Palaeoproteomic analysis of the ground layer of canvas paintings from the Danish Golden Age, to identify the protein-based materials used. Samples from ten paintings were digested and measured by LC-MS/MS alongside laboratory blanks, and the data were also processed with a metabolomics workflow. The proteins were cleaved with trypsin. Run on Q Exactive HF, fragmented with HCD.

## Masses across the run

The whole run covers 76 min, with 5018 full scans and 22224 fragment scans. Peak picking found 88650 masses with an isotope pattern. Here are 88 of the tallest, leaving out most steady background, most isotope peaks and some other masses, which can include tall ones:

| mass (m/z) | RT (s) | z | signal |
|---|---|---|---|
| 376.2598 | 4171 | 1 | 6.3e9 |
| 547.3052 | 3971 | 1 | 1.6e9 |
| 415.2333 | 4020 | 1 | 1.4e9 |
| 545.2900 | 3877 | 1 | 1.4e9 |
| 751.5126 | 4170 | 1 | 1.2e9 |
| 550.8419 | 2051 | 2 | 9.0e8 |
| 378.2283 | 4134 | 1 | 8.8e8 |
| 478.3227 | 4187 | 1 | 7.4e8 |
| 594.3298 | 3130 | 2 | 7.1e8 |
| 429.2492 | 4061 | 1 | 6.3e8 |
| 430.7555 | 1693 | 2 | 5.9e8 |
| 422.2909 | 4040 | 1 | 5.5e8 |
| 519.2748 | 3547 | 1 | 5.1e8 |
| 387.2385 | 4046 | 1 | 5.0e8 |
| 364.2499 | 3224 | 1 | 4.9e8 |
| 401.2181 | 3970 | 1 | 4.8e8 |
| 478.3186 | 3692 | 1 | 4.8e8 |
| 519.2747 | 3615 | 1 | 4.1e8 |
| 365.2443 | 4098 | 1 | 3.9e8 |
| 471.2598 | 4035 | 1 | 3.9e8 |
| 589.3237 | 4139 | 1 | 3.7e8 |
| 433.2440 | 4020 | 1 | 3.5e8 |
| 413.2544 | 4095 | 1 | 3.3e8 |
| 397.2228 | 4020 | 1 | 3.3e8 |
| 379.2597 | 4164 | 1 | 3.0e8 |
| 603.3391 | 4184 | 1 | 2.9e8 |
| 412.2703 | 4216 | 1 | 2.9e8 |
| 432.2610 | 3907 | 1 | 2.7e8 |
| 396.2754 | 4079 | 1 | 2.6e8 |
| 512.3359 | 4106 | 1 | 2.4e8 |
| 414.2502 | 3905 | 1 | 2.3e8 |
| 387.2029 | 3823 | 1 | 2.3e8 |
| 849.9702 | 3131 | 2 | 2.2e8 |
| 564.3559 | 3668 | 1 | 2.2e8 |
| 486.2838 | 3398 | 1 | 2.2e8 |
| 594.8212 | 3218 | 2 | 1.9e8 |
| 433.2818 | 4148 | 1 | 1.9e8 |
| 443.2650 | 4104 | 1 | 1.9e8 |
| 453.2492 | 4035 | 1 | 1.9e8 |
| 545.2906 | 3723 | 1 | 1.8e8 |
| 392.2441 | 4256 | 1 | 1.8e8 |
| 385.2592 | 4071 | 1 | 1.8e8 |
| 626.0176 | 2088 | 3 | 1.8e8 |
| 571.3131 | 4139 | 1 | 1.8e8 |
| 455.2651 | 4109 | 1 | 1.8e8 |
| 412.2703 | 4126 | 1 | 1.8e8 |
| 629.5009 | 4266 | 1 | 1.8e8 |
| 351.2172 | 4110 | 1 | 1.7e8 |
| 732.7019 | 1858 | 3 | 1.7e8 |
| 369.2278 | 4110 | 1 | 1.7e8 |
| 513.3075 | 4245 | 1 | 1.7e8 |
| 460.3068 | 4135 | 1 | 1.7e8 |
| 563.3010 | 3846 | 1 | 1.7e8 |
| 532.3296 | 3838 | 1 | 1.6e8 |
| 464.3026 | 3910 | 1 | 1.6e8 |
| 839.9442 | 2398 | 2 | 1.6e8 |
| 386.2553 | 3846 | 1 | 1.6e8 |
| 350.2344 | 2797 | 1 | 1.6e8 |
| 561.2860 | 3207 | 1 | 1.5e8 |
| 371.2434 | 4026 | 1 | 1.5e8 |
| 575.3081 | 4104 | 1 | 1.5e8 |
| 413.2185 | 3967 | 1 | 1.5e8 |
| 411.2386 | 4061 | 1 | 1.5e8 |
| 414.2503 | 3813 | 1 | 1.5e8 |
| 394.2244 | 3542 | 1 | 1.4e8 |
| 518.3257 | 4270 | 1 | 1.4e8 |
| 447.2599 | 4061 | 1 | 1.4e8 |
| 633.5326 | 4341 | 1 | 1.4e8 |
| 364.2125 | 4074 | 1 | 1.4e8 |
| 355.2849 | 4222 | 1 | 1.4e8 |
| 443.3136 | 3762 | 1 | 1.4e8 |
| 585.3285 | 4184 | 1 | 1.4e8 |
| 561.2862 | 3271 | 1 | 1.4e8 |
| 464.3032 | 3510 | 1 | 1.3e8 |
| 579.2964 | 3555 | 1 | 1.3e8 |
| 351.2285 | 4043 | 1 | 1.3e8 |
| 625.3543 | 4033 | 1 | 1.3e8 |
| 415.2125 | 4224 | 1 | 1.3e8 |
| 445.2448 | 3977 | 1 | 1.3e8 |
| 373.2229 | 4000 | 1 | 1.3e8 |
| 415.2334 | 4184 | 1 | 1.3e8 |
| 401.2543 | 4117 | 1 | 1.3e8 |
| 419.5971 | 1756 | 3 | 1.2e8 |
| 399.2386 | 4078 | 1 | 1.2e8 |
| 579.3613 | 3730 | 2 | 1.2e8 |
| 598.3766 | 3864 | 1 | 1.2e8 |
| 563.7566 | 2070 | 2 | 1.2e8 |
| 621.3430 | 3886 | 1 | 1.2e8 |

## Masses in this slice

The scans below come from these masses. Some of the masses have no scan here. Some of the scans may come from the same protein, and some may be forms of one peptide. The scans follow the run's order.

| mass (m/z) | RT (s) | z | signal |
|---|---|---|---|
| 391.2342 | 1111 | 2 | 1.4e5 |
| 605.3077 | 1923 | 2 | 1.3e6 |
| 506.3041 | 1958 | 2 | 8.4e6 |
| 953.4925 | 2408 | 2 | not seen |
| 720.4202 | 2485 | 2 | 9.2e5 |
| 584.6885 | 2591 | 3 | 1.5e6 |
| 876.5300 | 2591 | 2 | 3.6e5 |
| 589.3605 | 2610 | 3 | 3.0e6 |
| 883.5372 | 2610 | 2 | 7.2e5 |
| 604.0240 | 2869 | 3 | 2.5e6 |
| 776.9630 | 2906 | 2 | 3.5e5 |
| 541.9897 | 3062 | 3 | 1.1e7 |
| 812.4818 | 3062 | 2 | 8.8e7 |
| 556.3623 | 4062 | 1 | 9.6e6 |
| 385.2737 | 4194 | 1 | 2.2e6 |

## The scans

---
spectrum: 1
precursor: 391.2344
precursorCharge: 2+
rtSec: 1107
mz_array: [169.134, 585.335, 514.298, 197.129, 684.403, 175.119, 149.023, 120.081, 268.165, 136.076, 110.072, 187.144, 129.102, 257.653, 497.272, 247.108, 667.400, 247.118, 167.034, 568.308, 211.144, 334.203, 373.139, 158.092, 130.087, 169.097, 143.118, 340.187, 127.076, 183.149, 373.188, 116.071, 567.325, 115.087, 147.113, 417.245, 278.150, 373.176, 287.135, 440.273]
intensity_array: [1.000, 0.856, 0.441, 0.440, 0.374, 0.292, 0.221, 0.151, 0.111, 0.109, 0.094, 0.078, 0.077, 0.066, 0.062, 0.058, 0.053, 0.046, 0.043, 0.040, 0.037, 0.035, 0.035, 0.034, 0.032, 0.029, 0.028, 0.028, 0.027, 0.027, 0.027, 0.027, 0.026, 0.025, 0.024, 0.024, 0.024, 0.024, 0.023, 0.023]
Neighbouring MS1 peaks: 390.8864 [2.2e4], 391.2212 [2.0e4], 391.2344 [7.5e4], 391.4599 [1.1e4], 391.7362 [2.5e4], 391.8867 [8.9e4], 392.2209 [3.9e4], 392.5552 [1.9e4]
Peptide matches:
1) PVAPLER: very strong
Source protein: Beta-amylase Tri a 17 (BMY1, P93594, Triticum aestivum)
Fragment ions: y1-NH3 = 158.092, AP internal = 169.097, a2 = 169.134, y1 = 175.119, PL-CO internal = 183.149, b2 = 197.129, PL internal = 211.144, y4^2 = 257.653, b3 = 268.165, y2-NH3 = 287.135, PLE internal = 340.187, y3 = 417.245, y4-NH3 = 497.272, y4 = 514.298, y5-H2O = 567.325, y5-NH3 = 568.308, y5 = 585.335, y6 = 684.403

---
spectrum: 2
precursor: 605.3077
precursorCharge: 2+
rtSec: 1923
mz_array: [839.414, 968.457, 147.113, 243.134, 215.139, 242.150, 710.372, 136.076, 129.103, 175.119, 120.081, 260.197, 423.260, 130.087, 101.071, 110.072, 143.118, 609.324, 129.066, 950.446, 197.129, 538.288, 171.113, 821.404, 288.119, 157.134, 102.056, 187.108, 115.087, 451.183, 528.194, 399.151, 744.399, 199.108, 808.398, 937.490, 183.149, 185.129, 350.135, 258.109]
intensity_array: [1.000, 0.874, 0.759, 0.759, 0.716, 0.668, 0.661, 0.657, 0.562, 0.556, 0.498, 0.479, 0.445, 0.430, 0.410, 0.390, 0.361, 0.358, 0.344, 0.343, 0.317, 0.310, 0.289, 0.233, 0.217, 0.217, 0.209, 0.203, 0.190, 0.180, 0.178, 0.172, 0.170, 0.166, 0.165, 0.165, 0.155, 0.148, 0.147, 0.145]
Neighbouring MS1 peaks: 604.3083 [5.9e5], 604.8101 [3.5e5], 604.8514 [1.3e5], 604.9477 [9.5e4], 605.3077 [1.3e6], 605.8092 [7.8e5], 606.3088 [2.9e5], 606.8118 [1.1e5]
Peptide matches:
1) GALEETADYIK: very strong
Source protein: Alcohol dehydrogenase 4 (ADH4, A6ZTT5, Saccharomyces cerevisiae)
Fragment ions: a2 = 101.071, immonium E = 102.056, b2 = 129.066, y1-H2O = 129.103, y1-NH3 = 130.087, immonium Y = 136.076, y1 = 147.113, AL-CO internal = 157.134, AL internal = 185.129, LE-CO internal = 215.139, b3 = 242.150, LE internal = 243.134, y2 = 260.197, TAD internal = 288.119, ADY internal = 350.135, y3 = 423.260, TADY internal = 451.183, y4 = 538.288, y5 = 609.324, y6 = 710.372, y7-H2O = 821.404, y7 = 839.414, y8-H2O = 950.446, y8 = 968.457

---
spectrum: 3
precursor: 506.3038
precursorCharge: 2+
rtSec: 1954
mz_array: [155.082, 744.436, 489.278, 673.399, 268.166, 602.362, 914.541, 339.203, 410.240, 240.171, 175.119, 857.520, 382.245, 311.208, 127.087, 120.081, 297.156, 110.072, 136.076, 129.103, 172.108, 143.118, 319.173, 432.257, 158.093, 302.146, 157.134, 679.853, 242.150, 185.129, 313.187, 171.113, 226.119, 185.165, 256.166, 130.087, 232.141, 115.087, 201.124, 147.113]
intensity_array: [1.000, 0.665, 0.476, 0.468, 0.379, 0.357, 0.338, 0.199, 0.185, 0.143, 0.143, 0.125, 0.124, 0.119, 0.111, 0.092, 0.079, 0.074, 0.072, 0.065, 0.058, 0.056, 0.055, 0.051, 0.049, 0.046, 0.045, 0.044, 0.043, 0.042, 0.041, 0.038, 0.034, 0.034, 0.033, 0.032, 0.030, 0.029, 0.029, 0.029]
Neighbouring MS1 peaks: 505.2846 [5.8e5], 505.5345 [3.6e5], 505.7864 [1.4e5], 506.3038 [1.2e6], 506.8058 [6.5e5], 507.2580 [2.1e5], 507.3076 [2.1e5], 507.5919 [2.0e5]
Peptide matches:
1) PGIAAIGLSGR: very strong
Source protein: Alcohol dehydrogenase 4 (ADH4, A6ZTT5, Saccharomyces cerevisiae)
Fragment ions: a2 = 127.087, GI-CO internal = 143.118, b2 = 155.082, IA-CO internal = 157.134, y1-NH3 = 158.093, GI internal = 171.113, y1 = 175.119, IA internal = 185.129, LS internal = 201.124, y2 = 232.141, a3 = 240.171, GIA internal = 242.150, IAA internal = 256.166, b3 = 268.166, y3-NH3 = 302.146, a4 = 311.208, GIAA internal = 313.187, y3 = 319.173, b4 = 339.203, a5 = 382.245, b5 = 410.240, y4 = 432.257, y5 = 489.278, y6 = 602.362, y7 = 673.399, y8 = 744.436, y9 = 857.520, y10 = 914.541

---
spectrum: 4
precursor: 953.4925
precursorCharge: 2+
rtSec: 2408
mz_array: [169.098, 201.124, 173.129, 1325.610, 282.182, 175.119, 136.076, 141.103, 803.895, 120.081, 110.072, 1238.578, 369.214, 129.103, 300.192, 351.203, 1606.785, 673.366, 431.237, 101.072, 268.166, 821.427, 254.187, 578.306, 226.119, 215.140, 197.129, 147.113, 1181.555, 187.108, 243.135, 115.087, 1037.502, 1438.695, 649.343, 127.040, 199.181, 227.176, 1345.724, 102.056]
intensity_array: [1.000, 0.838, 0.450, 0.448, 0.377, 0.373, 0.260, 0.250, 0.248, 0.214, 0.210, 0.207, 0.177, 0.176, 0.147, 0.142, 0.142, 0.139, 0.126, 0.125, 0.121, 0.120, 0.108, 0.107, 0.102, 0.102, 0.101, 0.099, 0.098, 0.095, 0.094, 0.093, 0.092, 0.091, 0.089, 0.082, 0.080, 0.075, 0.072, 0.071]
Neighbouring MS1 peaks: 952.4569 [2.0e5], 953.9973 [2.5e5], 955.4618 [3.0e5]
Peptide matches:
1) SIVPAISGGSSETAAFANAR: very strong
Source protein: 16.9 kDa class I heat shock protein 1 (hsp16.9A, P12810, Triticum aestivum)
Fragment ions: immonium E = 102.056, immonium F = 120.081, PA-CO internal = 141.103, PA internal = 169.098, a2 = 173.129, y1 = 175.119, VP internal = 197.129, b2 = 201.124, VPA internal = 268.166, b3-H2O = 282.182, b3 = 300.192, PAIS internal = 369.214, y4 = 431.237, y5 = 578.306, y6 = 649.343, y17^2 = 803.895, y8 = 821.427, y10 = 1037.502, y12 = 1181.555, y13 = 1238.578, y14 = 1325.610, y15 = 1438.695, y17 = 1606.785

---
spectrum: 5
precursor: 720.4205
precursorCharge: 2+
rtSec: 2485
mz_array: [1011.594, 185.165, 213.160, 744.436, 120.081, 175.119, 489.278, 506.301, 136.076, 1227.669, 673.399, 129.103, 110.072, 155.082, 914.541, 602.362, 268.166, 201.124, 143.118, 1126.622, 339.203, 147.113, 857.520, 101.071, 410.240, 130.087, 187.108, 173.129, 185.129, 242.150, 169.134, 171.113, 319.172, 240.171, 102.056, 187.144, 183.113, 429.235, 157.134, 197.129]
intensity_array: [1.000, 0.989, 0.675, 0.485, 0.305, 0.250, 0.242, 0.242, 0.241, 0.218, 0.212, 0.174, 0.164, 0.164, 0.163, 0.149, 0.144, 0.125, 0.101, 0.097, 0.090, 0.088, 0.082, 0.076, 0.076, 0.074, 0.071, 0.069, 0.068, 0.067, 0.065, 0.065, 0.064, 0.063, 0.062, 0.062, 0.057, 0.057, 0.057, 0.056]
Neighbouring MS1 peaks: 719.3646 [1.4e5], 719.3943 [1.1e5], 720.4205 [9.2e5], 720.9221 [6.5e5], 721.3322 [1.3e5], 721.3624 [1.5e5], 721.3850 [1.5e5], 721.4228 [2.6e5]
Relative to scan 3, the neutral mass is about 428.23 Da heavier. Shared peaks include that scan's y1, y3, y5, y6, y7, y8, y9 and y10.
Peptide matches:
1) IVTDPGIAAIGLSGR: very strong
Source protein: Alcohol dehydrogenase 4 (ADH4, A6ZTT5, Saccharomyces cerevisiae)
Fragment ions: GI-CO internal = 143.118, PG internal = 155.082, IA-CO internal = 157.134, GI internal = 171.113, VT-CO internal = 173.129, y1 = 175.119, VT-H2O internal = 183.113, IA internal = 185.129, a2 = 185.165, VT internal = 201.124, b2 = 213.160, GIA internal = 242.150, PGI internal = 268.166, y3 = 319.172, PGIA internal = 339.203, PGIAA internal = 410.240, b4 = 429.235, y5 = 489.278, y11^2 = 506.301, y6 = 602.362, y7 = 673.399, y8 = 744.436, y9 = 857.520, y10 = 914.541, y11 = 1011.594, y12 = 1126.622, y13 = 1227.669

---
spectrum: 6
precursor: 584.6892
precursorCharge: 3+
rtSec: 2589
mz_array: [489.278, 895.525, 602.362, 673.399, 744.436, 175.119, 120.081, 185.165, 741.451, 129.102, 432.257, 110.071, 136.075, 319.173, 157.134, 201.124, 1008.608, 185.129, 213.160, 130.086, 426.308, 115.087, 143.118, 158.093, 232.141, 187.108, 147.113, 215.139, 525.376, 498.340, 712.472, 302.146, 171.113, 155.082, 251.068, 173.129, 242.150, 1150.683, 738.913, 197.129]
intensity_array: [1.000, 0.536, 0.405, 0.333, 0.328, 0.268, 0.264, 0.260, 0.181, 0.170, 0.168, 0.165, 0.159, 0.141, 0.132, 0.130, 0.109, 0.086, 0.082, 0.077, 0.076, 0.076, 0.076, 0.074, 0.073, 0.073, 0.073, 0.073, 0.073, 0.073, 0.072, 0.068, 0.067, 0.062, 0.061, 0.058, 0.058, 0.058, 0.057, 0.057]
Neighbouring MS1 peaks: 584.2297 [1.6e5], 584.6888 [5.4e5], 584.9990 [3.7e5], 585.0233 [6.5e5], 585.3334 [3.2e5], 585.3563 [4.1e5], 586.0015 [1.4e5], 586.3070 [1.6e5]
Compared with scan 5, the neutral mass is about 312.22 Da heavier. The peaks in common include scan 5's y1, y3, y5, y6, y7 and y8. Shifted by that mass: that scan's b2 to 525.376 (b5 here), b4 to 741.451 (b7 here).
Peptide matches:
1) KALIVTDPGIAAIGLSGR: very strong
Source protein: Alcohol dehydrogenase 4 (ADH4, A6ZTT5, Saccharomyces cerevisiae)
Fragment ions: GI-CO internal = 143.118, PG internal = 155.082, AL-CO internal = 157.134, y1-NH3 = 158.093, GI internal = 171.113, VT-CO internal = 173.129, y1 = 175.119, AL internal = 185.129, IV-CO internal = 185.165, VT internal = 201.124, IV internal = 213.160, y2 = 232.141, GIA internal = 242.150, y3-NH3 = 302.146, y3 = 319.173, b4 = 426.308, y4 = 432.257, y5 = 489.278, b5 = 525.376, y6 = 602.362, y7 = 673.399, b7 = 741.451, y8 = 744.436, b9 = 895.525, b10 = 1008.608, b12 = 1150.683

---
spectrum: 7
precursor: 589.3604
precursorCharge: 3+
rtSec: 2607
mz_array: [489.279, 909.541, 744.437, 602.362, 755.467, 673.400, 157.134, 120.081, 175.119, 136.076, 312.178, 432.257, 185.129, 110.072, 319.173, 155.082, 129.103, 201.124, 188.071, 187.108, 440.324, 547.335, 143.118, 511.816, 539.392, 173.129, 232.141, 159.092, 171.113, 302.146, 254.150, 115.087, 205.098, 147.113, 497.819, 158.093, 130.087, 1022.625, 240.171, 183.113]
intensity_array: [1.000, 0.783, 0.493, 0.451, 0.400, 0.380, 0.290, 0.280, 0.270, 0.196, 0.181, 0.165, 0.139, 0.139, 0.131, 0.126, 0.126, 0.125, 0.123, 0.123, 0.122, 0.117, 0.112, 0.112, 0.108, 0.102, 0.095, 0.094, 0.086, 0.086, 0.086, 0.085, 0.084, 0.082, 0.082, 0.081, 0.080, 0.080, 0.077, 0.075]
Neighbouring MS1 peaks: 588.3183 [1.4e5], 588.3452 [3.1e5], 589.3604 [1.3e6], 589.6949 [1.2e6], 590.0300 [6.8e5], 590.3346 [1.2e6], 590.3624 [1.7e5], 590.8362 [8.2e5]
Relative to scan 6, this peptide measures about 14.01 Da heavier. Recurring here: that scan's y1, y2, y3, y4, y5, y6, y7 and y8. Moved by the same mass: that scan's b4 to 440.324, b5 to 539.392, b7 to 755.467, b9 to 909.541, b10 to 1022.625.
Peptide matches:
1) K(me)ALIVTDPGIAAIGLSGR: moderate
Source protein: Alcohol dehydrogenase 4 (ADH4, A6ZTT5, Saccharomyces cerevisiae), if the peptide is right
Fragment ions: GI-CO internal = 143.118, PG internal = 155.082, AL-CO internal = 157.134, y1-NH3 = 158.093, GI internal = 171.113, VT-CO internal = 173.129, y1 = 175.119, VT-H2O internal = 183.113, AL internal = 185.129, VT internal = 201.124, y2 = 232.141, y3-NH3 = 302.146, y3 = 319.173, y4 = 432.257, b4 = 440.324, y5 = 489.279, b10^2 = 511.816, b5 = 539.392, b11^2 = 547.335, y6 = 602.362, y7 = 673.400, y8 = 744.437, b7 = 755.467, b9 = 909.541, b10 = 1022.625

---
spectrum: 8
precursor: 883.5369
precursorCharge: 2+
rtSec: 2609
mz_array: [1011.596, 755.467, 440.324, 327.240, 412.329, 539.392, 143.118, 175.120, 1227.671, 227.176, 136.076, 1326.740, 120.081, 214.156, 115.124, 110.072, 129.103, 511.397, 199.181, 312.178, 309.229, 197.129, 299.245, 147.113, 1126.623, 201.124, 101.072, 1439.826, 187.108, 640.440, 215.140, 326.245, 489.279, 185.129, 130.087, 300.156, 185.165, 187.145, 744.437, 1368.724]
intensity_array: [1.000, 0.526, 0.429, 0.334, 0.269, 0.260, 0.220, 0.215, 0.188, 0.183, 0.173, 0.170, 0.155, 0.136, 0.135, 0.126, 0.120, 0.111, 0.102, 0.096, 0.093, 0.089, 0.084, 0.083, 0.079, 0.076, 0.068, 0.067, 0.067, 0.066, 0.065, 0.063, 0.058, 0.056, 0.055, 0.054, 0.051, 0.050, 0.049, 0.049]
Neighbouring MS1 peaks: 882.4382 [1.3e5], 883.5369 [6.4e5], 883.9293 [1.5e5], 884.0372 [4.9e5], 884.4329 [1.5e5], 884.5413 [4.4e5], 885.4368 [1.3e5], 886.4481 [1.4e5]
Relative to scan 6, this peptide measures about 14.01 Da heavier. Shared peaks include that scan's y1, y5 and y8. Shifted by that mass: that scan's b4 to 440.324, b5 to 539.392, b7 to 755.467.
Peptide matches:
1) K(me)ALIVTDPGIAAIGLSGR: strong
Source protein: Alcohol dehydrogenase 4 (ADH4, A6ZTT5, Saccharomyces cerevisiae)
Fragment ions: a1 = 115.124, y1 = 175.120, AL internal = 185.129, b2-NH3 = 197.129, LI-CO internal = 199.181, VT internal = 201.124, b2 = 214.156, LI internal = 227.176, a3 = 299.245, b3-H2O = 309.229, LIV internal = 326.245, b3 = 327.240, a4 = 412.329, b4 = 440.324, y5 = 489.279, a5 = 511.397, b5 = 539.392, b6 = 640.440, y8 = 744.437, b7 = 755.467, y11 = 1011.596, y12 = 1126.623, y13 = 1227.671, y14 = 1326.740, y15 = 1439.826

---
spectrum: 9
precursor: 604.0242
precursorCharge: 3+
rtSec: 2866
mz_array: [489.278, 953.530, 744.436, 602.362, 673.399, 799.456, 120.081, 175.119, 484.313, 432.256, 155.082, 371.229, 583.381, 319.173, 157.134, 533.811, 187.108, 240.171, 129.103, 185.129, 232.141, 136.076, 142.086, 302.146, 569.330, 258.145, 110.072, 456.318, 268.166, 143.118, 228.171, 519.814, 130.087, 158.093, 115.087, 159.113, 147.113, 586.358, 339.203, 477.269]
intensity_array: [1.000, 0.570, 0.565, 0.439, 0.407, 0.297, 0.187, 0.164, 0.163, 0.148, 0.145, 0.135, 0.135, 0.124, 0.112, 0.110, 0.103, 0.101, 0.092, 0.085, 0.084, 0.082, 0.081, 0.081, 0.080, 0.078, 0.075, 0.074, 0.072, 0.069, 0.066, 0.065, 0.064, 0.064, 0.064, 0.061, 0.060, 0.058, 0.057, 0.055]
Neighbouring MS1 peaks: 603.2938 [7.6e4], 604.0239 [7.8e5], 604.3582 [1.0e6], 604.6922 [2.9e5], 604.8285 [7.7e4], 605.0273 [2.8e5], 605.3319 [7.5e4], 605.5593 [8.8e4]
Against scan 6, this peptide measures about 58.00 Da heavier. Shared peaks include that scan's y1, y2, y3, y4, y5, y6, y7 and y8. Shifted by that mass: that scan's b4 to 484.313, b5 to 583.381, b7 to 799.456, b9 to 953.530.
Peptide matches:
1) K(cm)ALIVTDPGIAAIGLSGR: moderate
Source protein: Alcohol dehydrogenase 4 (ADH4, A6ZTT5, Saccharomyces cerevisiae), if the peptide is right
Fragment ions: PG internal = 155.082, AL-CO internal = 157.134, y1-NH3 = 158.093, a1 = 159.113, y1 = 175.119, AL internal = 185.129, y2 = 232.141, b2 = 258.145, PGI internal = 268.166, y3-NH3 = 302.146, y3 = 319.173, PGIA internal = 339.203, b3 = 371.229, y4 = 432.256, a4 = 456.318, b9^2 = 477.269, b4 = 484.313, y5 = 489.278, b10^2 = 533.811, b11^2 = 569.330, b5 = 583.381, y6 = 602.362, y7 = 673.399, y8 = 744.436, b7 = 799.456, b9 = 953.530

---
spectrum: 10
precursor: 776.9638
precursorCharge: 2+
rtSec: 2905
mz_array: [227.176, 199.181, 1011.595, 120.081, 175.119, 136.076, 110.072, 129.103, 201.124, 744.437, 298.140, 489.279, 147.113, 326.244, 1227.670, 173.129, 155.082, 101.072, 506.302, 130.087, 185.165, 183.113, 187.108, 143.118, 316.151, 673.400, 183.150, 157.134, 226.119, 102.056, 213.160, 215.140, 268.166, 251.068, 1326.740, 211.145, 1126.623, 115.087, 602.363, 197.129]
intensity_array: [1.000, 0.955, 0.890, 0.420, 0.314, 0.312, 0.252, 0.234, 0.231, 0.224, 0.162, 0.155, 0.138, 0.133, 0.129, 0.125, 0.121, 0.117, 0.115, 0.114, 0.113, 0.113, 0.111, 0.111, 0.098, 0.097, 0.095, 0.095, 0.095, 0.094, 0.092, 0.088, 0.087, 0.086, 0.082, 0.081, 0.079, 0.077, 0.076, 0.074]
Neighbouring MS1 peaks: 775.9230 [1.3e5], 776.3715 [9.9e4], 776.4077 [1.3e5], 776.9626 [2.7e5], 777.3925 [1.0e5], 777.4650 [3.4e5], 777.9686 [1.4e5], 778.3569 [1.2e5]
Relative to scan 5, this peptide measures about 113.09 Da heavier. Recurring here: scan 5's y5, y6, y7, y8, y11, y11^2, y12 and y13. Moved by the same mass: scan 5's b2 to 326.244 (b3 here).
Peptide matches:
1) LIVTDPGIAAIGLSGR: very strong
Source protein: Alcohol dehydrogenase 4 (ADH4, A6ZTT5, Saccharomyces cerevisiae)
Fragment ions: PG internal = 155.082, VT-CO internal = 173.129, y1 = 175.119, VT-H2O internal = 183.113, IV-CO internal = 185.165, a2 = 199.181, VT internal = 201.124, IV internal = 213.160, b2 = 227.176, PGI internal = 268.166, VTD-H2O internal = 298.140, VTD internal = 316.151, b3 = 326.244, y5 = 489.279, y11^2 = 506.302, y6 = 602.363, y7 = 673.400, y8 = 744.437, y11 = 1011.595, y12 = 1126.623, y13 = 1227.670, y14 = 1326.740

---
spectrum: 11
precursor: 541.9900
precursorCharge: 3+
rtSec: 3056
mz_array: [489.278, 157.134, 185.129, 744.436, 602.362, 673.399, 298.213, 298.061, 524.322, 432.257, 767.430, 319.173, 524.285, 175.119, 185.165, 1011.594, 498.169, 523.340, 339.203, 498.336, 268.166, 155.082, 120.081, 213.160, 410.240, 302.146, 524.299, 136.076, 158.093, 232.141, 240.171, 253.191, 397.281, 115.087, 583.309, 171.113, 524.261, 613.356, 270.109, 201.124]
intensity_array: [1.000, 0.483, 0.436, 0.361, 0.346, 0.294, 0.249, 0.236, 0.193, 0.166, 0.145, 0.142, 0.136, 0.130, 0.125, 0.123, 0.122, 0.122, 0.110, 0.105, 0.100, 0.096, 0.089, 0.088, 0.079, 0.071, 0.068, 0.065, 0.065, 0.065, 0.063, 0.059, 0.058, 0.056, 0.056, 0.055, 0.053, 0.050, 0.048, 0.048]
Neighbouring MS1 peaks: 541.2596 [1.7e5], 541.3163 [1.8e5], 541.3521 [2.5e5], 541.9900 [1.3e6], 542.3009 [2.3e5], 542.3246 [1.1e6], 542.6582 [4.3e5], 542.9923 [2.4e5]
Against scan 10, the neutral mass is about 71.04 Da heavier. Shared peaks include scan 10's y1, y5, y6, y7, y8 and y11. Shifted by that mass: scan 10's b2 to 298.213 (b3 here), b3 to 397.281 (b4 here).
Peptide matches:
1) ALIVTDPGIAAIGLSGR: very strong
Source protein: Alcohol dehydrogenase 4 (ADH4, A6ZTT5, Saccharomyces cerevisiae)
Fragment ions: PG internal = 155.082, a2 = 157.134, y1-NH3 = 158.093, GI internal = 171.113, y1 = 175.119, b2 = 185.129, IV-CO internal = 185.165, VT internal = 201.124, IV internal = 213.160, y2 = 232.141, PGI internal = 268.166, DPG internal = 270.109, b3 = 298.213, y3-NH3 = 302.146, y3 = 319.173, PGIA internal = 339.203, b4 = 397.281, PGIAA internal = 410.240, y4 = 432.257, y5 = 489.278, y6 = 602.362, b6 = 613.356, y7 = 673.399, y8 = 744.436, b8 = 767.430, y11 = 1011.594

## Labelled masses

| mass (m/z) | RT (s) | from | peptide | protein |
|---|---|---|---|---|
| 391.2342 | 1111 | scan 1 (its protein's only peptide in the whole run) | PVAPLER | BMY1 (rests on one peptide) |
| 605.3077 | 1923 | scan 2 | GALEETADYIK | ADH4 |
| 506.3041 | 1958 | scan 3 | PGIAAIGLSGR | ADH4 |
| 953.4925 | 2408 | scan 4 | SIVPAISGGSSETAAFANAR | hsp16.9A |
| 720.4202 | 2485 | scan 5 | IVTDPGIAAIGLSGR | ADH4 |
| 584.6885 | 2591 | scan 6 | KALIVTDPGIAAIGLSGR | ADH4 |
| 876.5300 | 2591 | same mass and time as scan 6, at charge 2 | KALIVTDPGIAAIGLSGR | ADH4 |
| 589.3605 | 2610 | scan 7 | K(me)ALIVTDPGIAAIGLSGR (uncertain) | ADH4, if the peptide is right |
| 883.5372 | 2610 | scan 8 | K(me)ALIVTDPGIAAIGLSGR | ADH4 |
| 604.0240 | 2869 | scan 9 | K(cm)ALIVTDPGIAAIGLSGR (uncertain) | ADH4, if the peptide is right |
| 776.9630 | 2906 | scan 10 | LIVTDPGIAAIGLSGR | ADH4 |
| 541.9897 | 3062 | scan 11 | ALIVTDPGIAAIGLSGR | ADH4 |
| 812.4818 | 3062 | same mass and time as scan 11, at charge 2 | ALIVTDPGIAAIGLSGR | ADH4 |
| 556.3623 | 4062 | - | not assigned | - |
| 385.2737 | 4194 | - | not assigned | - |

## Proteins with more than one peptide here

- Scans 2, 3, 5, 6, 8, 10 and 11: 6 peptides of Alcohol dehydrogenase 4 (ADH4, A6ZTT5, Saccharomyces cerevisiae). These scans cover residues 18-28 and 34-51 of its 382 residues. Scans 7 and 9 may belong here too.